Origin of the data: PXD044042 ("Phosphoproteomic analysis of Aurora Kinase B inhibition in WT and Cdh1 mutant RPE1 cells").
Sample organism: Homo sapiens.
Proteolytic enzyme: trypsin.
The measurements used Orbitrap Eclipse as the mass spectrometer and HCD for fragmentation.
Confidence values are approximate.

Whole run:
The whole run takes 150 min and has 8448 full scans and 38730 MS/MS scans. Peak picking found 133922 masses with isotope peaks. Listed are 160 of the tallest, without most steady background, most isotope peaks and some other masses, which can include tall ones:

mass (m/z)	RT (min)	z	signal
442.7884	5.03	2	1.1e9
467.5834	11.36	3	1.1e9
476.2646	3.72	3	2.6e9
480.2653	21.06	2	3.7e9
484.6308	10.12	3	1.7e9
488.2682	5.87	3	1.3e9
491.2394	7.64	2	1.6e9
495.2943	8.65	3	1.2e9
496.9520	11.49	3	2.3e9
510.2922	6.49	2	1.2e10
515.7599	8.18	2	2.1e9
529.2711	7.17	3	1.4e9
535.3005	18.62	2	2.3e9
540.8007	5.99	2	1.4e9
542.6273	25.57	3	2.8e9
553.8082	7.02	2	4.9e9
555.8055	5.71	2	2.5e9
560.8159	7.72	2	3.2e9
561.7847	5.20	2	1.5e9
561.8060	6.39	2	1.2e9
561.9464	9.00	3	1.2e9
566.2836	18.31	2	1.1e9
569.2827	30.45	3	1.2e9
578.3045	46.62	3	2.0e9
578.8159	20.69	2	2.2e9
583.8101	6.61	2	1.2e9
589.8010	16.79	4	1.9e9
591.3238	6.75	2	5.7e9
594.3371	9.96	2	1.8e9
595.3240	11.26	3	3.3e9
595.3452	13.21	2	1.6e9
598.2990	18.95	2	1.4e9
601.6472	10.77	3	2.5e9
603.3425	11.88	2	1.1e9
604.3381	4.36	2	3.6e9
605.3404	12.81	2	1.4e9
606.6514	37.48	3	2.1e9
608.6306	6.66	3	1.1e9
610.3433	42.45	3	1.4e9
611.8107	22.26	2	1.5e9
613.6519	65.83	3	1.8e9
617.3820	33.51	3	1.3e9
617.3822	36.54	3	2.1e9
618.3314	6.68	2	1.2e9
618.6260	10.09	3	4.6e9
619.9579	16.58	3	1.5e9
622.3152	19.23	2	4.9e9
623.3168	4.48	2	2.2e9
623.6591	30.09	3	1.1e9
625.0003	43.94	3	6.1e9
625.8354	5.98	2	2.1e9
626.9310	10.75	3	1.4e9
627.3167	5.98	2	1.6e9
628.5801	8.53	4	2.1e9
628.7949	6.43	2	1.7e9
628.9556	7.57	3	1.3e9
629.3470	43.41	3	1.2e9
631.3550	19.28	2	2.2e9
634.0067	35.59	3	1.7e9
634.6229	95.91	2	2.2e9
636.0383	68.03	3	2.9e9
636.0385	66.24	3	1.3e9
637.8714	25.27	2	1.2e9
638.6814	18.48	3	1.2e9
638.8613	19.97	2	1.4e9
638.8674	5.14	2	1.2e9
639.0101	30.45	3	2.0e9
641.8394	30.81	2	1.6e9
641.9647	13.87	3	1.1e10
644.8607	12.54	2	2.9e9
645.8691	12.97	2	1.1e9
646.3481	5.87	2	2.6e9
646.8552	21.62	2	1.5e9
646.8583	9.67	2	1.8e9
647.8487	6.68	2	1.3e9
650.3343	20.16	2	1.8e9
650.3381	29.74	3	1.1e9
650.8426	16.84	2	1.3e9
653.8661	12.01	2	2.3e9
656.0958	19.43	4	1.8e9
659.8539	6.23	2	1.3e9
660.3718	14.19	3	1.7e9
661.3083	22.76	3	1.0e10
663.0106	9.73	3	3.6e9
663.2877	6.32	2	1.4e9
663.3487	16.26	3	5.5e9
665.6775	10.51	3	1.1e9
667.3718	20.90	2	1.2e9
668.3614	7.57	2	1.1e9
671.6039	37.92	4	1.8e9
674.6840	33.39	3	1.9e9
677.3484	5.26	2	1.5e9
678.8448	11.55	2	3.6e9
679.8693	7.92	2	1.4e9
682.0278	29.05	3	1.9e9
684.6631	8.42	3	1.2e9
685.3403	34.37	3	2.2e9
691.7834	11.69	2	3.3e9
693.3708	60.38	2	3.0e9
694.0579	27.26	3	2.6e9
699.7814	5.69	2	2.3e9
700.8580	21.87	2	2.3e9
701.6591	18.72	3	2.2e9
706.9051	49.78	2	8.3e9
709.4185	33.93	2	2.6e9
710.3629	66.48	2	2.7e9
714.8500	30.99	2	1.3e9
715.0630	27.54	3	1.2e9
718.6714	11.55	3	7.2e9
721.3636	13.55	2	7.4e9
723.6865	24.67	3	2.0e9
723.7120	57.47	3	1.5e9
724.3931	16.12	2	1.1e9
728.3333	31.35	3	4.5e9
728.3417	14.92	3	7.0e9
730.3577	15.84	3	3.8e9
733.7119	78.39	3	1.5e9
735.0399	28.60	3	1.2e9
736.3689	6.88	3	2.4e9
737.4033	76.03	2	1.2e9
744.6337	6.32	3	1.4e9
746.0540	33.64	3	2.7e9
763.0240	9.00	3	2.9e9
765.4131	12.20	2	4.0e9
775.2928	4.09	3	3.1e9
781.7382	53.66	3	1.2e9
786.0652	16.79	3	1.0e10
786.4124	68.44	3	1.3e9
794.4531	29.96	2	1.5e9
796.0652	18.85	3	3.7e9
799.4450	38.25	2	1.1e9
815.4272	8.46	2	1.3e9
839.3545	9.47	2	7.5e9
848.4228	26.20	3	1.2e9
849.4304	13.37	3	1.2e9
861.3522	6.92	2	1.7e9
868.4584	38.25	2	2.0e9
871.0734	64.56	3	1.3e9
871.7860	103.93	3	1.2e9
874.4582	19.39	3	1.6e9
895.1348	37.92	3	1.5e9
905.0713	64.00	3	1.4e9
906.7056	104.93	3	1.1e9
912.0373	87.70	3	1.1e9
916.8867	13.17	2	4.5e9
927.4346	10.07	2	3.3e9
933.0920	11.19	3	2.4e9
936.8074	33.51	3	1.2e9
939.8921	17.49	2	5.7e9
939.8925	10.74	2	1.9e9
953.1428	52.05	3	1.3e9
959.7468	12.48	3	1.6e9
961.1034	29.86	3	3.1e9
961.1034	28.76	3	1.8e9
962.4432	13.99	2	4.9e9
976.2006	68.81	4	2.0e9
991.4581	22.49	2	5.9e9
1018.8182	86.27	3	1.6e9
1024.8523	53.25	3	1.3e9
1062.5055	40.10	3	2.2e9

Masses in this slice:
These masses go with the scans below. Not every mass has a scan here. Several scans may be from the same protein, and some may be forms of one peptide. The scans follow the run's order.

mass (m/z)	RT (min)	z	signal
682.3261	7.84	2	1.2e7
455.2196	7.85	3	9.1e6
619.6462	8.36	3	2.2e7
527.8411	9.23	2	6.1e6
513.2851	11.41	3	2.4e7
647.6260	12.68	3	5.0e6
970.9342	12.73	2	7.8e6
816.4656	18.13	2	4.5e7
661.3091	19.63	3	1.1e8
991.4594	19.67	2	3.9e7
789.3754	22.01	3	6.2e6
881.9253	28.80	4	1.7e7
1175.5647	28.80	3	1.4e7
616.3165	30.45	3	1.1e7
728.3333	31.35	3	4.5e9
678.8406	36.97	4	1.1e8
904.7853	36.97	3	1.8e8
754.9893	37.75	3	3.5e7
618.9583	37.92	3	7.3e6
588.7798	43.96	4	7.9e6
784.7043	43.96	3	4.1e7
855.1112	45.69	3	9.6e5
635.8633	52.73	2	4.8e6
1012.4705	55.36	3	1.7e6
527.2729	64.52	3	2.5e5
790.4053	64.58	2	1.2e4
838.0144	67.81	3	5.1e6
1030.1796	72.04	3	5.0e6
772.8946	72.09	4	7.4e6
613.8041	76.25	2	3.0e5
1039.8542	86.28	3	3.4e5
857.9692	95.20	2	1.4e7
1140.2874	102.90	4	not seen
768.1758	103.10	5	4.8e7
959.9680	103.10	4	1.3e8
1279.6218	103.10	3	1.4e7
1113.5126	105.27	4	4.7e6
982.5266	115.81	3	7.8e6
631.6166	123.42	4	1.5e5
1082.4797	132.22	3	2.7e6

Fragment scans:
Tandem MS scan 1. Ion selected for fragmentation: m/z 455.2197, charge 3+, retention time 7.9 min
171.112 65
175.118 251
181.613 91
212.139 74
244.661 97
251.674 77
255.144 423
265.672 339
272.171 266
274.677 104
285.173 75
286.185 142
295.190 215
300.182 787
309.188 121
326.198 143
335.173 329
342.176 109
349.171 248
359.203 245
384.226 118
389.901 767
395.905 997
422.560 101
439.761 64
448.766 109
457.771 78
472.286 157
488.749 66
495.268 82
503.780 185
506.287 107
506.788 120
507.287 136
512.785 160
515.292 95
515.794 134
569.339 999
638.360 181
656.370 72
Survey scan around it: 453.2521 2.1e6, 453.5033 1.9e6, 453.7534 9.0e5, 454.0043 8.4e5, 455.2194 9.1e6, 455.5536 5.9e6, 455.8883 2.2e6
Plausible peptides:
* (tmtpro)-S(ph)RS(ph)PLSPR	near certain
Peaks accounted for:
* 175.118 = y1
* 255.144 = y2-NH3
* 265.672 = b2-H3PO4++
* 272.171 = y2
* 285.173 = y5++
* 342.176 = y3-NH3
* 349.171 = b3-H3PO4++
* 359.203 = y3
* 422.560 = p-H3PO4+++
* 472.286 = y4
* 569.339 = y5
* 638.360 = y6-H3PO4

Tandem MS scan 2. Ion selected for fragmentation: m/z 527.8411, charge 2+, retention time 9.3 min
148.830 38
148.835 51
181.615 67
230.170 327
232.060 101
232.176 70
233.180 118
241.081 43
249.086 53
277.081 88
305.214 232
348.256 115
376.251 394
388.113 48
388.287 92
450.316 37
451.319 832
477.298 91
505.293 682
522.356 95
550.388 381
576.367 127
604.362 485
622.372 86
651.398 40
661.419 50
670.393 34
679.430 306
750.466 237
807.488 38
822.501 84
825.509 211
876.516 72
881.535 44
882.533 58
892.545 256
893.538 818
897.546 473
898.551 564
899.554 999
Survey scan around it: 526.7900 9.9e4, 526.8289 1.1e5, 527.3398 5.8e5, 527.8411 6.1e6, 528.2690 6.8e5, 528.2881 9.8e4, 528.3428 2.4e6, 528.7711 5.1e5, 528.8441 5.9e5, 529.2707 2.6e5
Plausible peptides: none found

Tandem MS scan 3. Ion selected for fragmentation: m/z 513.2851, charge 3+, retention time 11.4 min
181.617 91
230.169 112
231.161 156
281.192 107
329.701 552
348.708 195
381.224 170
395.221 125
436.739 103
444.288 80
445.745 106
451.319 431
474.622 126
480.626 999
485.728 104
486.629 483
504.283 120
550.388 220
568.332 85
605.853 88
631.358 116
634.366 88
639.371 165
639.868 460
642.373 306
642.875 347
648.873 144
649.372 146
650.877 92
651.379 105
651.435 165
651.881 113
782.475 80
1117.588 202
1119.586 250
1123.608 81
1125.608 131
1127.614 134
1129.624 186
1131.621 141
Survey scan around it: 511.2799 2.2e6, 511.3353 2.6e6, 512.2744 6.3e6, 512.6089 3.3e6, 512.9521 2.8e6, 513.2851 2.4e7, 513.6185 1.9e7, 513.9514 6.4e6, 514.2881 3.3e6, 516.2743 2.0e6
Plausible peptides:
* (tmtpro)-RQS(ph)MTVK(tmtpro)	near certain
Peaks accounted for:
* 231.161 = b1++
* 329.701 = b3-H3PO4++
* 395.221 = b4-H3PO4++
* 445.745 = b5-H3PO4++
* 451.319 = y1
* 480.626 = p-H3PO4+++
* 485.728 = b5-H2O++
* 550.388 = y2
* 651.435 = y3
* 782.475 = y4

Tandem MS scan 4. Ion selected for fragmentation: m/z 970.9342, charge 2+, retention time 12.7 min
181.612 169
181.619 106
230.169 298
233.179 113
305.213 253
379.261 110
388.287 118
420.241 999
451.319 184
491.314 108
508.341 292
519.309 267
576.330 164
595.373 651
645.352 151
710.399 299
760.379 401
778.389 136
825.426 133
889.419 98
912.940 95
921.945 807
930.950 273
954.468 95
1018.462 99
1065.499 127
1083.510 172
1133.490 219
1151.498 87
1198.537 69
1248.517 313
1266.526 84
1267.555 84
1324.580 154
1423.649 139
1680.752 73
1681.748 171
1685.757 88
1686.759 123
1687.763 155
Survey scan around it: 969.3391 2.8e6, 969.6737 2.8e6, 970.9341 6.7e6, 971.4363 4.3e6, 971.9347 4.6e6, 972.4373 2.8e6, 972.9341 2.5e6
Plausible peptides:
* (tmtpro)-DVGS(ph)DEEDDSGK(tmtpro)	near certain
Peaks accounted for:
* 305.213 = whole tag
* 420.241 = b1
* 451.319 = y1
* 491.314 = a2
* 508.341 = y2
* 519.309 = b2
* 576.330 = b3
* 595.373 = y3
* 645.352 = b4-H3PO4
* 710.399 = y4
* 760.379 = b5-H3PO4
* 825.426 = y5
* 889.419 = b6-H3PO4
* 921.945 = p-H3PO4++
* 954.468 = y6
* 1018.462 = b7-H3PO4
* 1065.499 = y7-H2O
* 1083.510 = y7
* 1133.490 = b8-H3PO4
* 1198.537 = y8
* 1248.517 = b9-H3PO4
* 1267.555 = y9-H3PO4
* 1324.580 = y10-H3PO4
* 1423.649 = y11-H3PO4

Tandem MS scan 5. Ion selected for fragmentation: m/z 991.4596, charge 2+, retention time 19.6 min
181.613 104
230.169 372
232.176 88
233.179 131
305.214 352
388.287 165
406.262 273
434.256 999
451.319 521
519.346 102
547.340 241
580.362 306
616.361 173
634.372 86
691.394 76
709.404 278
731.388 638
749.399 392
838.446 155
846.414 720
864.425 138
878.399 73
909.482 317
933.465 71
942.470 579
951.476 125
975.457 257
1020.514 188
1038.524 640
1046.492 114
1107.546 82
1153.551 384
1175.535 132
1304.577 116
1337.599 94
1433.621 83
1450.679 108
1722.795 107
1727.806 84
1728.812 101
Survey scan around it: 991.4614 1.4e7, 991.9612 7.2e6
Plausible peptides:
* (tmtpro)-EIS(ph)DDEAEEEK(tmtpro)	near certain
Peaks accounted for:
* 305.214 = whole tag
* 406.262 = a1
* 434.256 = b1
* 451.319 = y1
* 519.346 = a2
* 547.340 = b2
* 580.362 = y2
* 616.361 = b3-H3PO4
* 691.394 = y3-H2O
* 709.404 = y3
* 731.388 = b4-H3PO4
* 838.446 = y4
* 846.414 = b5-H3PO4
* 909.482 = y5
* 942.470 = p-H3PO4++
* 975.457 = b6-H3PO4
* 1020.514 = y6-H2O
* 1038.524 = y6
* 1046.492 = b7-H3PO4
* 1153.551 = y7
* 1175.535 = b8-H3PO4
* 1304.577 = b9-H3PO4
* 1337.599 = y9-H3PO4
* 1433.621 = b10-H3PO4
* 1450.679 = y10-H3PO4

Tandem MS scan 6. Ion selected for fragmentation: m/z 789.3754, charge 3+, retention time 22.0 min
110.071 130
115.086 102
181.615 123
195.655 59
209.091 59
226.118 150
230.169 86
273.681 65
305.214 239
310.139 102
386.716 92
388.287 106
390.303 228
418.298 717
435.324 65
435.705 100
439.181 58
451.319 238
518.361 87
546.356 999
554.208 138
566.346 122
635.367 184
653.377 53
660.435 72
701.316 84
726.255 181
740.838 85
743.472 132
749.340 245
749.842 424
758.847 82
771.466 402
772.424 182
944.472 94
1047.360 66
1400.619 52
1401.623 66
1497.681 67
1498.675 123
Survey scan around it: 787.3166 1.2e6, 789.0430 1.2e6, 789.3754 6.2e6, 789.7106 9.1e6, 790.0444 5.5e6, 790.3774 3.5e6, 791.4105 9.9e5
Plausible peptides:
* (tmtpro)-IQPQPPDEDGDHS(ph)DK(tmtpro)	near certain
Peaks accounted for:
* 110.071 = imm. H
* 226.118 = internal QP
* 305.214 = whole tag
* 310.139 = internal PPD
* 386.716 = y4-H3PO4++
* 390.303 = a1
* 418.298 = b1
* 435.705 = y4++
* 439.181 = internal PPDE
* 451.319 = y1
* 518.361 = a2
* 546.356 = b2
* 554.208 = internal PPDED
* 566.346 = y2
* 635.367 = y3-H3PO4
* 743.472 = a4
* 749.340 = y11-H3PO4++
* 749.842 = y11-H3PO4++ M+1
* 771.466 = b4
* 772.424 = y4-H3PO4
* 944.472 = y6-H3PO4
* 1400.619 = y10-H3PO4
* 1401.623 = y10-H3PO4 M+1
* 1497.681 = y11-H3PO4

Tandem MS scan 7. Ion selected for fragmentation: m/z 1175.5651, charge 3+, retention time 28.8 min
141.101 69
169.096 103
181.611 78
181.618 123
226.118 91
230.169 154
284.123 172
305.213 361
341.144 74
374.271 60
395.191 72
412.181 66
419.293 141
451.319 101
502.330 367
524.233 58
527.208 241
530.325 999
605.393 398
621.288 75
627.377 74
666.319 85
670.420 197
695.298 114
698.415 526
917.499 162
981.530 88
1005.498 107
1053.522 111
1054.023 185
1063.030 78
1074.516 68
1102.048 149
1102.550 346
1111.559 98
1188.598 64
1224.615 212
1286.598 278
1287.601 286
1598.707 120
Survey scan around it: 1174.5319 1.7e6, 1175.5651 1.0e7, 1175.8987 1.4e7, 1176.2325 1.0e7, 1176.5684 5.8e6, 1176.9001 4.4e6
Plausible peptides:
* (tmtpro)-PQPAPADGADPPPAEEPEARPDGEGS(ph)PGK(tmtpro)	very likely
Peaks accounted for:
* 141.101 = internal PA-CO
* 169.096 = internal PA
* 226.118 = internal QP
* 284.123 = internal PAD
* 305.213 = whole tag
* 341.144 = internal PADG
* 374.271 = a1
* 395.191 = internal PPAE
* 412.181 = internal PADGA
* 451.319 = y1
* 502.330 = a2
* 524.233 = internal PPAEE
* 527.208 = internal PADGAD
* 530.325 = b2
* 605.393 = y3
* 621.288 = internal PPPAEE
* 627.377 = b3
* 666.319 = internal PEARPD
* 670.420 = a4
* 698.415 = b4
* 917.499 = y7-H3PO4
* 981.530 = b7
* 1053.522 = y18-H3PO4++
* 1054.023 = y18-H3PO4++ M+1
* 1102.048 = y19-H3PO4++
* 1102.550 = y19-H3PO4++ M+1
* 1224.615 = b10

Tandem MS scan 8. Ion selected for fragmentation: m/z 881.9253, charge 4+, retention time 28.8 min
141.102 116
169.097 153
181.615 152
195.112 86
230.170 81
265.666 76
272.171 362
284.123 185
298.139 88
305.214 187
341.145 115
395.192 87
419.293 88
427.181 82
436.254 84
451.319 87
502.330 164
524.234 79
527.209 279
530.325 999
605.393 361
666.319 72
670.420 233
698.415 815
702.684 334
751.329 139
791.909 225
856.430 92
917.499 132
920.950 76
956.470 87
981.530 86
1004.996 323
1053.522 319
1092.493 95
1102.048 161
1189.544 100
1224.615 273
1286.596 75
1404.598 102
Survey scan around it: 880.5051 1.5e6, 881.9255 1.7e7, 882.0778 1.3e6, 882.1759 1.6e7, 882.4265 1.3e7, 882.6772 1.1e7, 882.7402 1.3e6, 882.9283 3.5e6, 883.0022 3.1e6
Same neutral mass as scan 7, in a different charge state and at about the same time. The peaks in common include scan 7's b2, b4, b7, b10, y1 and y3.
Plausible peptides:
* (tmtpro)-PQPAPADGADPPPAEEPEARPDGEGS(ph)PGK(tmtpro)	very likely
Peaks accounted for:
* 141.102 = internal PA-CO
* 169.097 = internal PA
* 195.112 = internal PP
* 284.123 = internal PAD
* 298.139 = internal PAE
* 305.214 = whole tag
* 341.145 = internal PADG
* 395.192 = internal PPAE
* 427.181 = internal PAEE
* 451.319 = y1
* 502.330 = a2
* 524.234 = internal PPAEE
* 527.209 = internal PADGAD
* 530.325 = b2
* 605.393 = y3
* 666.319 = internal PEARPD
* 670.420 = a4
* 698.415 = b4
* 791.909 = y13-H3PO4++
* 856.430 = y14-H3PO4++
* 917.499 = y7-H3PO4
* 920.950 = y15-H3PO4++
* 956.470 = y16-H3PO4++
* 981.530 = b7
* 1004.996 = y17-H3PO4++
* 1053.522 = y18-H3PO4++
* 1102.048 = y19-H3PO4++
* 1224.615 = b10

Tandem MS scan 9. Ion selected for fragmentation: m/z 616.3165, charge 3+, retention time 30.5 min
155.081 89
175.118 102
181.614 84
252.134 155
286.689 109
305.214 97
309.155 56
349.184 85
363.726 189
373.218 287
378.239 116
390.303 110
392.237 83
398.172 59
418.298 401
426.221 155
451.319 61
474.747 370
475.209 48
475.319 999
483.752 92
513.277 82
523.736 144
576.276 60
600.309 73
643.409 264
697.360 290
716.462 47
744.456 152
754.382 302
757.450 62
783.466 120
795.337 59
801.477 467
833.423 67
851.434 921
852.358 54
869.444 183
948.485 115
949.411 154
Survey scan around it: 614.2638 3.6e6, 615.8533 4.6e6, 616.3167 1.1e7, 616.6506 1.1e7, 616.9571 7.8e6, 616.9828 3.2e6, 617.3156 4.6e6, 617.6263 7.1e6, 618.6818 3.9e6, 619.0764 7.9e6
Plausible peptides:
* (tmtpro)-LGPATGPPGPSAS(ph)PTR	very likely
Peaks accounted for:
* 155.081 = internal GP
* 175.118 = y1
* 252.134 = internal GPP
* 305.214 = whole tag
* 309.155 = internal GPPG
* 349.184 = y7-H3PO4++
* 373.218 = y3
* 390.303 = a1
* 398.172 = y7++
* 418.298 = b1
* 426.221 = y9-H3PO4++
* 474.747 = y10-H3PO4++
* 475.209 = y9++
* 475.319 = b2
* 513.277 = y5-H3PO4
* 523.736 = y10++
* 600.309 = y6-H3PO4
* 643.409 = b4
* 697.360 = y7-H3PO4
* 716.462 = a5
* 744.456 = b5
* 754.382 = y8-H3PO4
* 783.466 = b6-H2O
* 795.337 = y7
* 801.477 = b6
* 851.434 = y9-H3PO4
* 852.358 = y8
* 948.485 = y10-H3PO4
* 949.411 = y9

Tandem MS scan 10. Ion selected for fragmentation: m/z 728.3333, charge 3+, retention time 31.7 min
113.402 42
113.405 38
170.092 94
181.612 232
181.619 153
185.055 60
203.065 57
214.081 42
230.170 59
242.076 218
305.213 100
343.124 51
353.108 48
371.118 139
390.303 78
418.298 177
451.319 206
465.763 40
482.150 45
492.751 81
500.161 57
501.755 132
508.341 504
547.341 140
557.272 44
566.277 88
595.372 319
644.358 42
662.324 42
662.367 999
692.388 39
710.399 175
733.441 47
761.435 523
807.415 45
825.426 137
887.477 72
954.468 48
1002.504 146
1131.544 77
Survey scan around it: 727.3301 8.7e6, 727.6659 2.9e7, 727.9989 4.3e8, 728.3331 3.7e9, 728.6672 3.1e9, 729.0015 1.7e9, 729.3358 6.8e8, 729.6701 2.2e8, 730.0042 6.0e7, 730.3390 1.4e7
Against scan 4, this peptide measures about 242.12 Da heavier. Shared peaks include scan 4's y1, y2, y3, y4, y5 and y6. Moved by the same mass: scan 4's b1 to 662.367 (b3 here), b2 to 761.435 (b4 here).
Plausible peptides:
* (tmtpro)-IEDVGS(ph)DEEDDSGK(tmtpro)	near certain
Peaks accounted for:
* 185.055 = internal DS-H2O
* 203.065 = internal DS
* 305.213 = whole tag
* 390.303 = a1
* 418.298 = b1
* 451.319 = y1
* 508.341 = y2
* 547.341 = b2
* 595.372 = y3
* 644.358 = b3-H2O
* 662.367 = b3
* 692.388 = y4-H2O
* 710.399 = y4
* 733.441 = a4
* 761.435 = b4
* 807.415 = y5-H2O
* 825.426 = y5
* 887.477 = b6-H3PO4
* 954.468 = y6
* 1002.504 = b7-H3PO4
* 1131.544 = b8-H3PO4

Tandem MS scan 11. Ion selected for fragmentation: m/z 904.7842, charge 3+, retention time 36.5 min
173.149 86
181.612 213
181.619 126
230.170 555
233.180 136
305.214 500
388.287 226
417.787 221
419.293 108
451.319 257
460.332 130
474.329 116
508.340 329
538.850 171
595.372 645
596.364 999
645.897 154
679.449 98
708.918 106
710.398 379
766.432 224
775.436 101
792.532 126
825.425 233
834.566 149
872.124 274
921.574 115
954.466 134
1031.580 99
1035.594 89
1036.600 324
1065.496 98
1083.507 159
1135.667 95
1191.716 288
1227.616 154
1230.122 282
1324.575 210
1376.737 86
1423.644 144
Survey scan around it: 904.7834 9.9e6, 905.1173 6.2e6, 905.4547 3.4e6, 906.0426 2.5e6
Compared with scan 10, this peptide measures about 529.35 Da heavier. Shared peaks include that scan's y1, y2, y3, y4, y5 and y6. Shifted by that mass: that scan's b3 to 1191.716 (b5 here).
Plausible peptides:
* (tmtpro)-PK(tmtpro)IEDVGS(ph)DEEDDSGK(tmtpro)	near certain
Peaks accounted for:
* 305.214 = whole tag
* 417.787 = b2++
* 451.319 = y1
* 474.329 = b3++
* 508.340 = y2
* 538.850 = b4++
* 595.372 = y3
* 596.364 = b5++
* 645.897 = b6++
* 708.918 = b8-H3PO4++
* 710.398 = y4
* 766.432 = b9-H3PO4++
* 825.425 = y5
* 834.566 = b2
* 872.124 = p-H3PO4+++
* 954.466 = y6
* 1065.496 = y7-H2O
* 1083.507 = y7
* 1191.716 = b5
* 1324.575 = y10-H3PO4
* 1423.644 = y11-H3PO4

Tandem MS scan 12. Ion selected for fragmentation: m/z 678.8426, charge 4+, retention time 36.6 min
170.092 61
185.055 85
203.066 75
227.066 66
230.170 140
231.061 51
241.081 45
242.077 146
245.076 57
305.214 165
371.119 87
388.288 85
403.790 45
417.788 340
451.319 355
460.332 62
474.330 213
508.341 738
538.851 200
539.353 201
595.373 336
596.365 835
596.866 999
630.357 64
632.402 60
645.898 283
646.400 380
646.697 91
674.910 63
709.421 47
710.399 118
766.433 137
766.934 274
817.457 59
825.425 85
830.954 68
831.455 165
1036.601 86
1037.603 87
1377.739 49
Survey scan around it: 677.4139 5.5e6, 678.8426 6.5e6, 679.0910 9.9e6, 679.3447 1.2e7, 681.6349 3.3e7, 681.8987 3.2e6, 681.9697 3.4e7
The same neutral mass as scan 11, at another charge and at about the same time. The peaks in common include scan 11's b4++, b5++, b6++, y1, y2, y3, y4 and y5.
Plausible peptides:
* (tmtpro)-PK(tmtpro)IEDVGS(ph)DEEDDSGK(tmtpro)	near certain
Peaks accounted for:
* 185.055 = internal DS-H2O
* 203.066 = internal DS
* 227.066 = internal ED-H2O
* 231.061 = internal DD
* 245.076 = internal ED
* 305.214 = whole tag
* 417.788 = b2++
* 451.319 = y1
* 474.330 = b3++
* 508.341 = y2
* 538.851 = b4++
* 539.353 = b4++ M+1
* 595.373 = y3
* 596.365 = b5++
* 596.866 = b5++ M+1
* 645.898 = b6++
* 646.400 = b6++ M+1
* 710.399 = y4
* 766.433 = b9-H3PO4++
* 825.425 = y5
* 830.954 = b10-H3PO4++

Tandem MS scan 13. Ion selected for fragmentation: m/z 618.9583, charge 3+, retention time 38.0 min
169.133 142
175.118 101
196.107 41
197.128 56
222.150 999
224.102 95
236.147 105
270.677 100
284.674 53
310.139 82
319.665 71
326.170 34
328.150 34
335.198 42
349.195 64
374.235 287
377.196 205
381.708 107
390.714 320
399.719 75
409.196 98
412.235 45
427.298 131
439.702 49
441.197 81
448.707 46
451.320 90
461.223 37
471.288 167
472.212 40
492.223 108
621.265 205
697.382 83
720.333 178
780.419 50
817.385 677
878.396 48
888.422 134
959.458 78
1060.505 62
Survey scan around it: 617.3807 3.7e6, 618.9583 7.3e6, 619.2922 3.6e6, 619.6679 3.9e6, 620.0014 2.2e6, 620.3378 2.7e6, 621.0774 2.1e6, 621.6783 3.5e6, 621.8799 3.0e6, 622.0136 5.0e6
Plausible peptides:
* (tmtpro)-S(ph)PPETAAPVEDMAR	near certain
Peaks accounted for:
* 169.133 = internal PV-CO
* 175.118 = y1
* 197.128 = internal PV
* 310.139 = internal PET-H2O
* 326.170 = internal PVE
* 328.150 = internal PET
* 377.196 = y3
* 409.196 = y7++
* 441.197 = internal PVED
* 471.288 = b2-H3PO4
* 472.212 = b1
* 492.223 = y4
* 621.265 = y5
* 697.382 = b4-H3PO4
* 720.333 = y6
* 817.385 = y7
* 878.396 = b5-H2O
* 888.422 = y8
* 959.458 = y9
* 1060.505 = y10

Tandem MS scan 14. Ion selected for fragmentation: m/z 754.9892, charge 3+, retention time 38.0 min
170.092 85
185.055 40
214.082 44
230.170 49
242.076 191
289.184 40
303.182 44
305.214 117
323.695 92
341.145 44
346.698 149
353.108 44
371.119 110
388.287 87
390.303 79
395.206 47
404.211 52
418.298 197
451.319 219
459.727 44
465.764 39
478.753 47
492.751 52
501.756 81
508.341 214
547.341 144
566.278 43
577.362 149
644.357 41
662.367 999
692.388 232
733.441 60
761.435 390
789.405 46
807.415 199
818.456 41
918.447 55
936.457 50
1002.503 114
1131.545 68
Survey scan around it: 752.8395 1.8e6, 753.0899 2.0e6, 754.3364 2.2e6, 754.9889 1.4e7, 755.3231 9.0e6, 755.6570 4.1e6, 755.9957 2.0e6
Relative to scan 10, this peptide measures about 79.97 Da heavier. Shared peaks include that scan's b1, b2, b3, b4, y1 and y2.
Plausible peptides:
* (tmtpro)-IEDVGS(ph)DEEDDS(ph)GK(tmtpro)	near certain
Peaks accounted for:
* 289.184 = y3-H3PO4++
* 305.214 = whole tag
* 346.698 = y4-H3PO4++
* 390.303 = a1
* 404.211 = y5-H3PO4++
* 418.298 = b1
* 451.319 = y1
* 508.341 = y2
* 547.341 = b2
* 577.362 = y3-H3PO4
* 644.357 = b3-H2O
* 662.367 = b3
* 692.388 = y4-H3PO4
* 733.441 = a4
* 761.435 = b4
* 807.415 = y5-H3PO4
* 818.456 = b5
* 936.457 = y6-H3PO4
* 1002.503 = b7-H3PO4
* 1131.545 = b8-H3PO4

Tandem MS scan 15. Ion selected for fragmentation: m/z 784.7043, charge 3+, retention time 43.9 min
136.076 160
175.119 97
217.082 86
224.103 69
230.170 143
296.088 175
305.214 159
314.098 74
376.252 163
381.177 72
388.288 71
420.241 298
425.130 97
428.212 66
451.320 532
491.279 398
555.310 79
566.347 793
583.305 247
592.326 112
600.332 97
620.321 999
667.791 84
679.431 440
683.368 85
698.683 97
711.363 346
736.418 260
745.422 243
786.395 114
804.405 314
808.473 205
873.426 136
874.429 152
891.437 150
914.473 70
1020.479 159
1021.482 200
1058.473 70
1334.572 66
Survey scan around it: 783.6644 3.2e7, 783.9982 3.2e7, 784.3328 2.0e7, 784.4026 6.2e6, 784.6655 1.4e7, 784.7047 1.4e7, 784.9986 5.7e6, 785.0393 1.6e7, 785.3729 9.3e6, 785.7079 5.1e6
Plausible peptides:
* (tmtpro)-ADEPSSEES(ph)DLEIDK(tmtpro)	near certain
Peaks accounted for:
* 217.082 = internal SE
* 305.214 = whole tag
* 376.252 = b1
* 451.320 = y1
* 491.279 = b2
* 566.347 = y2
* 592.326 = a3
* 620.321 = b3
* 679.431 = y3
* 786.395 = b5-H2O
* 804.405 = b5
* 808.473 = y4
* 873.426 = b6-H2O
* 874.429 = b6-H2O M+1
* 891.437 = b6
* 1020.479 = b7
* 1021.482 = b7 M+1

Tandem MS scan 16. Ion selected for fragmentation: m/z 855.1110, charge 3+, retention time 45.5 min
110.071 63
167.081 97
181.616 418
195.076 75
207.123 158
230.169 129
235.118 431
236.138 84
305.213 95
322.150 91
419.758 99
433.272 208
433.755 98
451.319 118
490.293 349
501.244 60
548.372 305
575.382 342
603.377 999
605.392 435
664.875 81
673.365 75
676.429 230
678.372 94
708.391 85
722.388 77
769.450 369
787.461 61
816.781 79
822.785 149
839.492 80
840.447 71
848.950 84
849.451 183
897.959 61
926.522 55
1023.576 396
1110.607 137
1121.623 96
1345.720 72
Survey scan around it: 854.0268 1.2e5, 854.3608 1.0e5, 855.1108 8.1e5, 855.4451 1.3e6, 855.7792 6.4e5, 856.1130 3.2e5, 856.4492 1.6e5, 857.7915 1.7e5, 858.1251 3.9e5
Plausible peptides:
* (tmtpro)-QGLPS(ph)PPGTPHSPSYAGPK(tmtpro)	very likely
Peaks accounted for:
* 110.071 = imm. H
* 207.123 = internal PH-CO
* 235.118 = internal PH
* 305.213 = whole tag
* 322.150 = internal PHS
* 433.272 = b1
* 451.319 = y1
* 490.293 = b2
* 548.372 = y2
* 575.382 = a3
* 603.377 = b3
* 605.392 = y3
* 676.429 = y4
* 678.372 = b11-H3PO4++
* 769.450 = b5-H3PO4
* 839.492 = y5
* 848.950 = y14++
* 926.522 = y6
* 1023.576 = y7
* 1110.607 = y8
* 1121.623 = b9-H3PO4

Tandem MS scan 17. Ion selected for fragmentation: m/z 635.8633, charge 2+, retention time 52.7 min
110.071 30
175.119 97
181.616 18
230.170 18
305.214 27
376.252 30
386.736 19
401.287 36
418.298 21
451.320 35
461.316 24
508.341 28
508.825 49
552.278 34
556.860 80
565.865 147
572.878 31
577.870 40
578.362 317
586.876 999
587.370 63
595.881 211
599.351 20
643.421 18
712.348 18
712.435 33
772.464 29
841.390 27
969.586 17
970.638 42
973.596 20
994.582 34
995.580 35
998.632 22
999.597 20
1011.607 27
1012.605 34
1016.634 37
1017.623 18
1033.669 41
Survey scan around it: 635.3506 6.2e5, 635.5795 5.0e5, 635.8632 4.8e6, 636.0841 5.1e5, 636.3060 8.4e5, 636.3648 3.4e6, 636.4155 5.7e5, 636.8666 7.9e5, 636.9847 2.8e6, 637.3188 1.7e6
Plausible peptides:
* (tmtpro)-RLS(ph)ELLR	near certain
Peaks accounted for:
* 175.119 = y1
* 305.214 = whole tag
* 386.736 = b4-H3PO4++
* 401.287 = y3
* 461.316 = b1
* 586.876 = p-H3PO4++
* 599.351 = y5-H3PO4
* 643.421 = b3-H3PO4
* 712.435 = y6-H3PO4
* 772.464 = b4-H3PO4
* 998.632 = b6-H3PO4

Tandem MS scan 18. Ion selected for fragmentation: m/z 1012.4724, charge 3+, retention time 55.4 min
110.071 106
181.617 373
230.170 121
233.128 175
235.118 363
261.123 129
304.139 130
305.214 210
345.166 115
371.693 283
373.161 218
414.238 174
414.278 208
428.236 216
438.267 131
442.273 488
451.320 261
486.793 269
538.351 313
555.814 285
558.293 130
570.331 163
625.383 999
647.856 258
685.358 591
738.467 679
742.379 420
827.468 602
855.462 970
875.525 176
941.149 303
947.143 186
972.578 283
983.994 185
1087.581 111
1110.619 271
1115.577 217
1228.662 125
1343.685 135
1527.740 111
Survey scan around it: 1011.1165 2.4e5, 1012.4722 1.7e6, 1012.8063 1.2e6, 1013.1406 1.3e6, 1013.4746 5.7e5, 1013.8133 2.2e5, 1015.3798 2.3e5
Plausible peptides:
* (tmtpro)-HQDGLPYIDDS(ph)PSSS(ph)PHLSSK(tmtpro)	toss-up
* (tmtpro)-HQDGLPYIDDSPS(ph)SS(ph)PHLSSK(tmtpro)	long shot
* (tmtpro)-HQDGLPYIDDS(ph)PS(ph)SSPHLSSK(tmtpro)	long shot
* (tmtpro)-HQDGLPYIDDS(ph)PSS(ph)SPHLSSK(tmtpro)	long shot
Localization is not certain.
Peaks accounted for, assuming the first:
* 110.071 = imm. H
* 233.128 = internal PY-CO
* 235.118 = internal PH
* 261.123 = internal PY
* 305.214 = whole tag
* 371.693 = b4++
* 414.278 = a1
* 428.236 = b5++
* 438.267 = y5++
* 442.273 = b1
* 451.320 = y1
* 486.793 = y6++
* 538.351 = y2
* 558.293 = b7++
* 570.331 = b2
* 625.383 = y3
* 685.358 = b3
* 738.467 = y4
* 742.379 = b4
* 827.468 = a5
* 855.462 = b5
* 875.525 = y5
* 972.578 = y6
* 1087.581 = a7
* 1115.577 = b7
* 1228.662 = b8
* 1343.685 = b9
* 1527.740 = b11-H3PO4

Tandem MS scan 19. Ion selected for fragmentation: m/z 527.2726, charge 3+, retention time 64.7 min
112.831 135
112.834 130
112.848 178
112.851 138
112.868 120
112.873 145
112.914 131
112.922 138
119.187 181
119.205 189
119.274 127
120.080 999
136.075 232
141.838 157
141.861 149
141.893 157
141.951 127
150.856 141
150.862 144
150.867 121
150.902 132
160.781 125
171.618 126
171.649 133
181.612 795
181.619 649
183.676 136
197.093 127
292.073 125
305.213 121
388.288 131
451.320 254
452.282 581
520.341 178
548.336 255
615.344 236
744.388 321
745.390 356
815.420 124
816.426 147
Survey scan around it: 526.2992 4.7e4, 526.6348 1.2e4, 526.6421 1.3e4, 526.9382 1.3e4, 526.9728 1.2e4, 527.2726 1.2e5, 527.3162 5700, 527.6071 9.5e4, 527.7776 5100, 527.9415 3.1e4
Plausible peptides:
* (tmtpro)-FYEAFS(ph)K(tmtpro)	near certain
Peaks accounted for:
* 120.080 = imm. F
* 136.075 = imm. Y
* 305.213 = whole tag
* 451.320 = y1
* 452.282 = b1
* 520.341 = y2-H3PO4
* 615.344 = b2
* 744.388 = b3
* 815.420 = b4

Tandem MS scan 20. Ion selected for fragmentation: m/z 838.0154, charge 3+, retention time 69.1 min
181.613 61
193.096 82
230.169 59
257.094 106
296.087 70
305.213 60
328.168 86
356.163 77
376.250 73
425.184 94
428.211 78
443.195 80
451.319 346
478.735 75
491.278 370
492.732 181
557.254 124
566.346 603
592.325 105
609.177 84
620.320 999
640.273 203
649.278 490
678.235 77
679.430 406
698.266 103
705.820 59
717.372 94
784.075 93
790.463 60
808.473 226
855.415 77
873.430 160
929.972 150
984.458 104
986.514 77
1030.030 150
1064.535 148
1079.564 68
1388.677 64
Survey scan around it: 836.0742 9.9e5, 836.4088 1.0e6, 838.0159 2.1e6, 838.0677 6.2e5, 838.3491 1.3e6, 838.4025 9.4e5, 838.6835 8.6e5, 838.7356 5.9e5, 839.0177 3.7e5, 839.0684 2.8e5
Against scan 15, this peptide measures about 159.93 Da heavier. Shared peaks include scan 15's b1, b2, b3, y1, y2, y3 and y4.
Plausible peptides:
* (tmtpro)-ADEPS(ph)S(ph)EES(ph)DLEIDK(tmtpro)	toss-up
Peaks accounted for:
* 305.213 = whole tag
* 376.250 = b1
* 451.319 = y1
* 491.278 = b2
* 566.346 = y2
* 592.325 = a3
* 620.320 = b3
* 679.430 = y3
* 717.372 = b4
* 790.463 = y4-H2O
* 808.473 = y4

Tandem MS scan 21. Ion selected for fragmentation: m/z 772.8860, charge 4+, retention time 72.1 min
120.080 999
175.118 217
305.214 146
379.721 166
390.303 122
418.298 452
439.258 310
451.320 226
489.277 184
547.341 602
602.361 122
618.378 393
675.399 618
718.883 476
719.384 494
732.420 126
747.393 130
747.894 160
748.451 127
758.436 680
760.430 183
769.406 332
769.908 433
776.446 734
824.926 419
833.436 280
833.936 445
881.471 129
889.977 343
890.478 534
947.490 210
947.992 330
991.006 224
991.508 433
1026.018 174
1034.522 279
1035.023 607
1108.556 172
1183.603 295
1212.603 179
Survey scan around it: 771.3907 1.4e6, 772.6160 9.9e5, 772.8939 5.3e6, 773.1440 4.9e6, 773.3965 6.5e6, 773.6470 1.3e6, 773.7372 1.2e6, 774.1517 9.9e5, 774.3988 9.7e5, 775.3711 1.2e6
Plausible peptides:
* (tmtpro)-IEAGTFSSDLQTPRPGS(ph)AESALSVQR	very likely
* (tmtpro)-IEAGTFSSDLQTPRPGSAES(ph)ALSVQR	long shot
Localization is not certain.
Peaks accounted for, assuming the first:
* 120.080 = imm. F
* 175.118 = y1
* 305.214 = whole tag
* 390.303 = a1
* 418.298 = b1
* 489.277 = y4
* 547.341 = b2
* 602.361 = y5
* 618.378 = b3
* 675.399 = b4
* 718.883 = y14-H3PO4++
* 719.384 = y14-H3PO4++ M+1
* 748.451 = a5
* 758.436 = b5-H2O
* 760.430 = y7
* 769.406 = y15-H3PO4++
* 769.908 = y15-H3PO4++ M+1
* 776.446 = b5
* 833.436 = y16-H3PO4++
* 833.936 = y16-H3PO4++ M+1
* 889.977 = y17-H3PO4++
* 890.478 = y17-H3PO4++ M+1
* 947.490 = y18-H3PO4++
* 947.992 = y18-H3PO4++ M+1
* 991.006 = y19-H3PO4++
* 991.508 = y19-H3PO4++ M+1
* 1034.522 = y20-H3PO4++
* 1035.023 = y20-H3PO4++ M+1
* 1183.603 = y12-H3PO4
* 1212.603 = b9

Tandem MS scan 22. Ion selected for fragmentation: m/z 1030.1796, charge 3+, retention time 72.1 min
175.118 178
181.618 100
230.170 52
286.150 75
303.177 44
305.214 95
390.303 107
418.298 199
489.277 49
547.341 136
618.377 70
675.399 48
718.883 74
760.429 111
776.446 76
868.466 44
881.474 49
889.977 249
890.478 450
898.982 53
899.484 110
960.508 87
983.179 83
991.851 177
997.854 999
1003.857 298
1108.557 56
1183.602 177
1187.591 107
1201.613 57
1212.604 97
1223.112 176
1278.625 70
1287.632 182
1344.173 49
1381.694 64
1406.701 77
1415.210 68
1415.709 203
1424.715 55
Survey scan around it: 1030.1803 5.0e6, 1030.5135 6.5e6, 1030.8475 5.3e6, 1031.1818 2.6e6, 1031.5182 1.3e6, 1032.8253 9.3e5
Same neutral mass as scan 21, in a different charge state and at about the same time. Shared peaks include that scan's b2, b3, b4, b5, b9, y1, y4 and y7.
Plausible peptides:
* (tmtpro)-IEAGTFSSDLQTPRPGS(ph)AESALSVQR	likely
* (tmtpro)-IEAGTFSSDLQT(ph)PRPGSAESALSVQR	long shot
Localization is not certain.
Peaks accounted for, assuming the first:
* 175.118 = y1
* 286.150 = y2-NH3
* 303.177 = y2
* 305.214 = whole tag
* 390.303 = a1
* 418.298 = b1
* 489.277 = y4
* 547.341 = b2
* 618.377 = b3
* 675.399 = b4
* 718.883 = y14-H3PO4++
* 760.429 = y7
* 776.446 = b5
* 889.977 = y17-H3PO4++
* 890.478 = y17-H3PO4++ M+1
* 960.508 = y9
* 1183.602 = y12-H3PO4
* 1212.604 = b9

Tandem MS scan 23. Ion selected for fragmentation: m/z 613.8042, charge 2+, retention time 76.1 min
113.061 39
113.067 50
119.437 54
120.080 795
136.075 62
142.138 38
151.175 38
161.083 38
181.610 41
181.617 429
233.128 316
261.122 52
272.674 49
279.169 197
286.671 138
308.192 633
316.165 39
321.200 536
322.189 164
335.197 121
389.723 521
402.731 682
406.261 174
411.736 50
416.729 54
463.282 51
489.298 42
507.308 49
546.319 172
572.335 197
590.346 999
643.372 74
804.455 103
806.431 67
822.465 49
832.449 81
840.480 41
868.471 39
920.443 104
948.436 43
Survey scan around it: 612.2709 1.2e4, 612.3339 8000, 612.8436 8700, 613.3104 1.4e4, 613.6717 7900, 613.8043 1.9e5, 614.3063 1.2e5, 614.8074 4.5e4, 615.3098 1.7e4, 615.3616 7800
Plausible peptides:
* (tmtpro)-TTT(ph)PYFL	likely
* (tmtpro)-TTTPY(ph)FL	long shot
Localization is not certain.
Peaks accounted for, assuming the first:
* 120.080 = imm. F
* 136.075 = imm. Y
* 279.169 = y2
* 406.261 = b1
* 489.298 = b2-H2O
* 507.308 = b2
* 590.346 = b3-H3PO4
* 920.443 = a5
* 948.436 = b5

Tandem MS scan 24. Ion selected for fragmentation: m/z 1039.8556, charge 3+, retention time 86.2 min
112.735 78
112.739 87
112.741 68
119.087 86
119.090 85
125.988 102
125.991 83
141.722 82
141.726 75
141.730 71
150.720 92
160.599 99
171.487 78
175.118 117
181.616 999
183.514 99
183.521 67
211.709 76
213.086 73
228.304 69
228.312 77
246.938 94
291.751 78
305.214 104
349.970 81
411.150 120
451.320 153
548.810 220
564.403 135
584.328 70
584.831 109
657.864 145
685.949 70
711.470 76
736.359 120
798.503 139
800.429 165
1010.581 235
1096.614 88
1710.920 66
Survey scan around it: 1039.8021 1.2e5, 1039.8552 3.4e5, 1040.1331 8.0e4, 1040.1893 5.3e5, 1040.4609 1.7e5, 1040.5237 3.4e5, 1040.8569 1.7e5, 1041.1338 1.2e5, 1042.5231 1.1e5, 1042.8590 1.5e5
Plausible peptides:
* (tmtpro)-K(tmtpro)DEDAFLGDPDT(ph)DPDSFLK(tmtpro)	near certain
Peaks accounted for:
* 305.214 = whole tag
* 451.320 = y1
* 548.810 = b4++
* 564.403 = y2
* 584.328 = b5++
* 657.864 = b6++
* 711.470 = y3
* 798.503 = y4
* 800.429 = b9++
* 1010.581 = y6
* 1096.614 = b4

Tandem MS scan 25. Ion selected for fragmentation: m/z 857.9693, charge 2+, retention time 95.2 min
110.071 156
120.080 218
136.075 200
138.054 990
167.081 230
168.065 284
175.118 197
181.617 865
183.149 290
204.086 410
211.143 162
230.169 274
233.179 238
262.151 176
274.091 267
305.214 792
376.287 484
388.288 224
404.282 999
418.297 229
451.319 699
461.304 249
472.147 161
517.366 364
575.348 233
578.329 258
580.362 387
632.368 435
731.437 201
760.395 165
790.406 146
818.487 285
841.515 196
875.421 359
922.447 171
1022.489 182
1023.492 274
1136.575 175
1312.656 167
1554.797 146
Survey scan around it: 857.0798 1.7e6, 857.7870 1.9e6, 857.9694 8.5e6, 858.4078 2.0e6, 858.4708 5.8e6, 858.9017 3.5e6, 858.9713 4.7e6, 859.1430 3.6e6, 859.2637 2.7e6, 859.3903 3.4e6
Plausible peptides:
* (tmtpro)-VIY(ph)DFIEK(tmtpro)	near certain
Peaks accounted for:
* 120.080 = imm. F
* 136.075 = imm. Y
* 305.214 = whole tag
* 376.287 = a1
* 404.282 = b1
* 451.319 = y1
* 472.147 = internal IY(ph)D
* 517.366 = b2
* 580.362 = y2
* 760.395 = b3
* 875.421 = b4
* 1022.489 = b5

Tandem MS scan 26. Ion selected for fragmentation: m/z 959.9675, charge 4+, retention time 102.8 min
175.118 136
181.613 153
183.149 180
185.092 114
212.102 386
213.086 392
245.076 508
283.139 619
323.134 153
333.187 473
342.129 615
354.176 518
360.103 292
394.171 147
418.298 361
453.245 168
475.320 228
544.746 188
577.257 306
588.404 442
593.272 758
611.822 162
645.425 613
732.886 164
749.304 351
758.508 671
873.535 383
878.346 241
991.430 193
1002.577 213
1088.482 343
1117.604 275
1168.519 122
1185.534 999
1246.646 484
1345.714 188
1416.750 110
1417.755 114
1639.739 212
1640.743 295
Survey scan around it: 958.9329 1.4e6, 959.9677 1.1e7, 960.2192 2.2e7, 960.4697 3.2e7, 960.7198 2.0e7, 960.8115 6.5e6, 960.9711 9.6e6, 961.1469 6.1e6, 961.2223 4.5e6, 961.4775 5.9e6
Plausible peptides:
* (tmtpro)-LGLGIDEDEVAAEEPNAAVPDEIPPLEGDEDASR	near certain
Peaks accounted for:
* 175.118 = y1
* 185.092 = internal PD-CO
* 212.102 = internal PN
* 213.086 = internal PD
* 245.076 = internal DE
* 283.139 = internal PNA
* 333.187 = y3
* 342.129 = internal PDE
* 354.176 = internal PNAA
* 360.103 = internal DED
* 418.298 = b1
* 453.245 = internal PNAAV
* 475.320 = b2
* 544.746 = y10++
* 577.257 = y5
* 588.404 = b3
* 593.272 = y11++
* 645.425 = b4
* 749.304 = y7
* 758.508 = b5
* 873.535 = b6
* 878.346 = y8
* 991.430 = y9
* 1002.577 = b7
* 1088.482 = y10
* 1117.604 = b8
* 1168.519 = y11-NH3
* 1185.534 = y11
* 1246.646 = b9
* 1345.714 = b10
* 1416.750 = b11
* 1417.755 = b11 M+1
* 1639.739 = y15
* 1640.743 = y15 M+1

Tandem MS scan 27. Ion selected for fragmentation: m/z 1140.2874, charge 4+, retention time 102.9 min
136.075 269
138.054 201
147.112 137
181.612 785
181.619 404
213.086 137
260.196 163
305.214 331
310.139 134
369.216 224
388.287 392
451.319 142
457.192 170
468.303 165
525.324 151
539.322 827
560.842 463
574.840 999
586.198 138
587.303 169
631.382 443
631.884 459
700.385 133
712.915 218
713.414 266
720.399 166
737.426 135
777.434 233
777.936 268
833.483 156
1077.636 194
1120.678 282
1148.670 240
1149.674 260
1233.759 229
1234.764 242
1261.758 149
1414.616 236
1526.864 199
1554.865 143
Plausible peptides: unidentified

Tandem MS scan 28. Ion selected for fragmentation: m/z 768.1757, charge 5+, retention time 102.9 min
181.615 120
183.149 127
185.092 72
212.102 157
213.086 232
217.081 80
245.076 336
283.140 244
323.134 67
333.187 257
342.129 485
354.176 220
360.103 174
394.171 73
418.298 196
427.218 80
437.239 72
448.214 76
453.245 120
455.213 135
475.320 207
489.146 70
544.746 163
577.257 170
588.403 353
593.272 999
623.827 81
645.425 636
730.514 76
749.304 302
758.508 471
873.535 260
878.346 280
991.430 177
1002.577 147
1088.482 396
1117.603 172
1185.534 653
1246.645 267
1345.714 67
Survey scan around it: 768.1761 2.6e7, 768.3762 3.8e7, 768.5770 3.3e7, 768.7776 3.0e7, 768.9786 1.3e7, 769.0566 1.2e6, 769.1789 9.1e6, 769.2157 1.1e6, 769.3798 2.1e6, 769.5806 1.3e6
Same neutral mass as scan 26, at another charge and at about the same time. Shared peaks include that scan's y5, y7, y8, y9, y10, y10++, y11 and y11++.
Plausible peptides:
* (tmtpro)-LGLGIDEDEVAAEEPNAAVPDEIPPLEGDEDASR	near certain
Peaks accounted for:
* 185.092 = internal PD-CO
* 212.102 = internal PN
* 213.086 = internal PD
* 217.081 = internal DE-CO
* 245.076 = internal DE
* 283.140 = internal PNA
* 333.187 = y3
* 342.129 = internal PDE
* 354.176 = internal PNAA
* 360.103 = internal DED
* 418.298 = b1
* 437.239 = internal EIPP
* 448.214 = y4
* 453.245 = internal PNAAV
* 455.213 = internal PDEI
* 475.320 = b2
* 489.146 = internal DEDE
* 544.746 = y10++
* 577.257 = y5
* 588.403 = b3
* 593.272 = y11++
* 645.425 = b4
* 730.514 = a5
* 749.304 = y7
* 758.508 = b5
* 873.535 = b6
* 878.346 = y8
* 991.430 = y9
* 1002.577 = b7
* 1088.482 = y10
* 1117.603 = b8
* 1185.534 = y11
* 1246.645 = b9
* 1345.714 = b10

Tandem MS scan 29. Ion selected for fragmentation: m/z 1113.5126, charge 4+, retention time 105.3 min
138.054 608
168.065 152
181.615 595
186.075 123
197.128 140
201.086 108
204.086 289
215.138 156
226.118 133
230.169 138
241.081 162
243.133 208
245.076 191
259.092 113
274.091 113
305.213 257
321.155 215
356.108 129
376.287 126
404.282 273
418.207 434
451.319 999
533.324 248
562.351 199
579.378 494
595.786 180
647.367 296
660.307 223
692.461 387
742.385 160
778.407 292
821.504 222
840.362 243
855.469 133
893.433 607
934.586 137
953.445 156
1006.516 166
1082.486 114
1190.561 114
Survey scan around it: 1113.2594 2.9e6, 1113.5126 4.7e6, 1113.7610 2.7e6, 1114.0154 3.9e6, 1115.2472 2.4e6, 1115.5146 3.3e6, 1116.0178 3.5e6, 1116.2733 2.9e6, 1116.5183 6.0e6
Plausible peptides: unidentified

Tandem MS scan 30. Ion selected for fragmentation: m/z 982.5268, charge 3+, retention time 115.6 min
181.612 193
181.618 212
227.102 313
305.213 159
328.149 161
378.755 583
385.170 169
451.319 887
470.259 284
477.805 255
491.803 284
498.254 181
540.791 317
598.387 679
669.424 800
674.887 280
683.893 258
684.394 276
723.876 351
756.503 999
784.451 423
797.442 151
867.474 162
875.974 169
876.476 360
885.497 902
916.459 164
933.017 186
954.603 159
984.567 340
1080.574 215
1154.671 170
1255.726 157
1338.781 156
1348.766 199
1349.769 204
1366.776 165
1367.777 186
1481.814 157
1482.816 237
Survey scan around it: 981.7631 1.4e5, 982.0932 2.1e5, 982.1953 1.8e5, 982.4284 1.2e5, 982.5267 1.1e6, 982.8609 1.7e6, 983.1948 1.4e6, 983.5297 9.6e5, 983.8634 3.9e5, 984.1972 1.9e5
Plausible peptides:
* (tmtpro)-IRLS(ph)PEPWTPETGLVTDAFK(tmtpro)	near certain
Peaks accounted for:
* 227.102 = internal PE
* 305.213 = whole tag
* 328.149 = internal TPE
* 378.755 = b4-H3PO4++
* 385.170 = internal PETG
* 451.319 = y1
* 491.803 = b6-H3PO4++
* 498.254 = internal PETGL
* 540.791 = b6++
* 598.387 = y2
* 669.424 = y3
* 683.893 = b9-H3PO4++
* 684.394 = b9-H3PO4++ M+1
* 723.876 = b9-H2O++
* 756.503 = b4-H3PO4
* 784.451 = y4
* 875.974 = b13-H3PO4++
* 885.497 = y5
* 984.567 = y6
* 1080.574 = b6
* 1154.671 = y8
* 1255.726 = y9
* 1366.776 = b9-H3PO4
* 1367.777 = b9-H3PO4 M+1
* 1481.814 = y11
* 1482.816 = y11 M+1

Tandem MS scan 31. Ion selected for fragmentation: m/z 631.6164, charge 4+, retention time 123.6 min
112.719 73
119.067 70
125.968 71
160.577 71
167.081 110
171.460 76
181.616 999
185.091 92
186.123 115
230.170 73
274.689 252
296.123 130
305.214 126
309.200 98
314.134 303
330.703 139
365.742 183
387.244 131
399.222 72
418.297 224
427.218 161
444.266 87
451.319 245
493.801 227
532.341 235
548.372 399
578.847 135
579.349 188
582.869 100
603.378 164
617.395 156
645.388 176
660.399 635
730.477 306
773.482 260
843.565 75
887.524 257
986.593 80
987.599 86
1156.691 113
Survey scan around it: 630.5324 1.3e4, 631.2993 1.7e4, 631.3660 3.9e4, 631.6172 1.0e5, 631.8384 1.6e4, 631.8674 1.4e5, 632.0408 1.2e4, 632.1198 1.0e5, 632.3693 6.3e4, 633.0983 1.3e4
Plausible peptides:
* (tmtpro)-INAGLNVIGIPSEIIS(ph)PK(tmtpro)	near certain
Peaks accounted for:
* 167.081 = internal PS-H2O
* 185.091 = internal PS
* 274.689 = y2++
* 296.123 = internal PSE-H2O
* 305.214 = whole tag
* 309.200 = y3-H3PO4++
* 314.134 = internal PSE
* 365.742 = y4-H3PO4++
* 418.297 = b1
* 427.218 = internal IPSE
* 451.319 = y1
* 532.341 = b2
* 548.372 = y2
* 578.847 = y8-H3PO4++
* 579.349 = y8-H3PO4++ M+1
* 603.378 = b3
* 617.395 = y3-H3PO4
* 660.399 = b4
* 730.477 = y4-H3PO4
* 773.482 = b5
* 843.565 = y5-H3PO4
* 887.524 = b6
* 986.593 = b7
* 987.599 = b7 M+1
* 1156.691 = b9

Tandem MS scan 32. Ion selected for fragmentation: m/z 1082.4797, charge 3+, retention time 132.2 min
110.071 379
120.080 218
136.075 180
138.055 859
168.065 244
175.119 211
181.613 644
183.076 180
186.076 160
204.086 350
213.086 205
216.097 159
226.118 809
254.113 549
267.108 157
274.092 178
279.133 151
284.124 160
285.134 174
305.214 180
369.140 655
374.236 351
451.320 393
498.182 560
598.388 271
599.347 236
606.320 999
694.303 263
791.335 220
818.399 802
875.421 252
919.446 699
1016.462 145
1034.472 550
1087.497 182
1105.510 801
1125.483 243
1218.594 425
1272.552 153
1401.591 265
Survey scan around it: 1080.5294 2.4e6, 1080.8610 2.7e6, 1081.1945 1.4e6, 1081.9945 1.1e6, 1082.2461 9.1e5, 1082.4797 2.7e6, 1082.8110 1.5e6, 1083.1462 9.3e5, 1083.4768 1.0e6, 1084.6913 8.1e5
Plausible peptides:
* (ac)-AS(ph)ADELTFHEFEEATNLLADTPDAATTSR	near certain
Peaks accounted for:
* 110.071 = imm. H
* 120.080 = imm. F
* 175.119 = y1
* 183.076 = b2-H3PO4
* 213.086 = internal PD
* 216.097 = internal TN
* 254.113 = b3-H3PO4
* 267.108 = internal HE
* 284.124 = internal PDA
* 285.134 = internal FH
* 369.140 = b4-H3PO4
* 498.182 = b5-H3PO4
* 606.320 = y6
* 818.399 = y8
* 919.446 = y9
* 1016.462 = y10-H2O
* 1034.472 = y10
* 1087.497 = y11-H2O
* 1105.510 = y11
* 1125.483 = b10-H3PO4
* 1218.594 = y12
* 1272.552 = b11-H3PO4
* 1401.591 = b12-H3PO4

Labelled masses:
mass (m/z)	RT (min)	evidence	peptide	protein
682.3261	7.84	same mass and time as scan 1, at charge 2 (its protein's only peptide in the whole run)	(tmtpro)-S(ph)RS(ph)PLSPR	NSMCE4A (rests on one peptide)
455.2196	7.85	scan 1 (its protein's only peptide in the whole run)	(tmtpro)-S(ph)RS(ph)PLSPR	NSMCE4A (rests on one peptide)
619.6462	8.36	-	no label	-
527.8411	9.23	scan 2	no label	-
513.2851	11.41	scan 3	(tmtpro)-RQS(ph)MTVK(tmtpro)	BCR
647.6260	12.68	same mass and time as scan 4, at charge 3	(tmtpro)-DVGS(ph)DEEDDSGK(tmtpro)	HSP90AB1 (or a close relative)
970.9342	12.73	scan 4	(tmtpro)-DVGS(ph)DEEDDSGK(tmtpro)	HSP90AB1 (or a close relative)
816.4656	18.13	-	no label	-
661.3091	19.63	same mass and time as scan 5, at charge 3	(tmtpro)-EIS(ph)DDEAEEEK(tmtpro)	HSP90AB1 (or a close relative)
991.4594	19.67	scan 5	(tmtpro)-EIS(ph)DDEAEEEK(tmtpro)	HSP90AB1 (or a close relative)
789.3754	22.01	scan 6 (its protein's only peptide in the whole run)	(tmtpro)-IQPQPPDEDGDHS(ph)DK(tmtpro)	KIAA1143 (rests on one peptide)
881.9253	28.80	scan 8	(tmtpro)-PQPAPADGADPPPAEEPEARPDGEGS(ph)PGK(tmtpro)	BCR
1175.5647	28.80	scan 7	(tmtpro)-PQPAPADGADPPPAEEPEARPDGEGS(ph)PGK(tmtpro)	BCR
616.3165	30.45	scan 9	(tmtpro)-LGPATGPPGPSAS(ph)PTR	ZDHHC8
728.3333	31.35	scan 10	(tmtpro)-IEDVGS(ph)DEEDDSGK(tmtpro)	HSP90AB1 (or a close relative)
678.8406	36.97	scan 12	(tmtpro)-PK(tmtpro)IEDVGS(ph)DEEDDSGK(tmtpro)	HSP90AB1 (or a close relative)
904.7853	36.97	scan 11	(tmtpro)-PK(tmtpro)IEDVGS(ph)DEEDDSGK(tmtpro)	HSP90AB1 (or a close relative)
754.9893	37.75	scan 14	(tmtpro)-IEDVGS(ph)DEEDDS(ph)GK(tmtpro)	HSP90AB1 (or a close relative)
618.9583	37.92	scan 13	(tmtpro)-S(ph)PPETAAPVEDMAR	SH3BP1 (or a close relative)
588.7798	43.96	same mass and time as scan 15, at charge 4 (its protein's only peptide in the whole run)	(tmtpro)-ADEPSSEES(ph)DLEIDK(tmtpro)	ST13 (or a close relative) (rests on one peptide)
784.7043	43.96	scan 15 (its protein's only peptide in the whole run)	(tmtpro)-ADEPSSEES(ph)DLEIDK(tmtpro)	ST13 (or a close relative) (rests on one peptide)
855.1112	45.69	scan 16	(tmtpro)-QGLPS(ph)PPGTPHSPSYAGPK(tmtpro)	ZDHHC8
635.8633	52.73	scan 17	(tmtpro)-RLS(ph)ELLR	HSP90AB1 (or a close relative)
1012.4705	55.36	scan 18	(tmtpro)-HQDGLPYIDDS(ph)PSSS(ph)PHLSSK(tmtpro) (site uncertain)	BCR
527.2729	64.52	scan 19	(tmtpro)-FYEAFS(ph)K(tmtpro)	HSP90AB1
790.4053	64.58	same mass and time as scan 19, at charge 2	(tmtpro)-FYEAFS(ph)K(tmtpro)	HSP90AB1
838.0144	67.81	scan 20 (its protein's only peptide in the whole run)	(tmtpro)-ADEPS(ph)S(ph)EES(ph)DLEIDK(tmtpro) (uncertain)	ST13 (or a close relative), if the peptide is right (rests on one peptide)
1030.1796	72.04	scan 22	(tmtpro)-IEAGTFSSDLQTPRPGS(ph)AESALSVQR (site uncertain)	ZDHHC8
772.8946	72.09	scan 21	(tmtpro)-IEAGTFSSDLQTPRPGS(ph)AESALSVQR (site uncertain)	ZDHHC8
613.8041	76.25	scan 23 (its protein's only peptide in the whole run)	(tmtpro)-TTT(ph)PYFL (site uncertain)	PPP6C (rests on one peptide)
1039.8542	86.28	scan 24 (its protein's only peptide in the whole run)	(tmtpro)-K(tmtpro)DEDAFLGDPDT(ph)DPDSFLK(tmtpro)	GGT7 (rests on one peptide)
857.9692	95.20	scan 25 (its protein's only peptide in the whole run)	(tmtpro)-VIY(ph)DFIEK(tmtpro)	WASL (rests on one peptide)
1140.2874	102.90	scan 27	no label	-
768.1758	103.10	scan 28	(tmtpro)-LGLGIDEDEVAAEEPNAAVPDEIPPLEGDEDASR	HSP90AB1
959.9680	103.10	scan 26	(tmtpro)-LGLGIDEDEVAAEEPNAAVPDEIPPLEGDEDASR	HSP90AB1
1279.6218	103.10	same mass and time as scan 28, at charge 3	(tmtpro)-LGLGIDEDEVAAEEPNAAVPDEIPPLEGDEDASR	HSP90AB1
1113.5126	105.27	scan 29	no label	-
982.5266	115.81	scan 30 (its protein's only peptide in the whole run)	(tmtpro)-IRLS(ph)PEPWTPETGLVTDAFK(tmtpro)	ACSL3 (rests on one peptide)
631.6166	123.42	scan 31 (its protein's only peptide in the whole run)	(tmtpro)-INAGLNVIGIPSEIIS(ph)PK(tmtpro)	PDPR (rests on one peptide)
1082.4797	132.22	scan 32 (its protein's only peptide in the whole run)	(ac)-AS(ph)ADELTFHEFEEATNLLADTPDAATTSR	YIPF2 (rests on one peptide)

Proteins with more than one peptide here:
- Scans 3, 7, 8 and 18: 3 peptides of Breakpoint cluster region protein (BCR, P11274). These scans cover residues 97-125, 449-469 and 696-702 of its 1271 residues.
- Scans 4, 5, 10, 11, 12, 14, 17, 19, 26 and 28: 7 peptides of Heat shock protein HSP 90-beta (HSP90AB1, P08238). These scans cover residues 224-234, 248-263, 429-435, 450-456 and 686-719 of its 724 residues. 5 of the peptides could also come from a close relative.
- Scans 9, 16, 21 and 22: 3 peptides of Palmitoyltransferase ZDHHC8 (ZDHHC8, Q9ULC8). These scans cover residues 321-346, 671-689 and 731-746 of its 765 residues.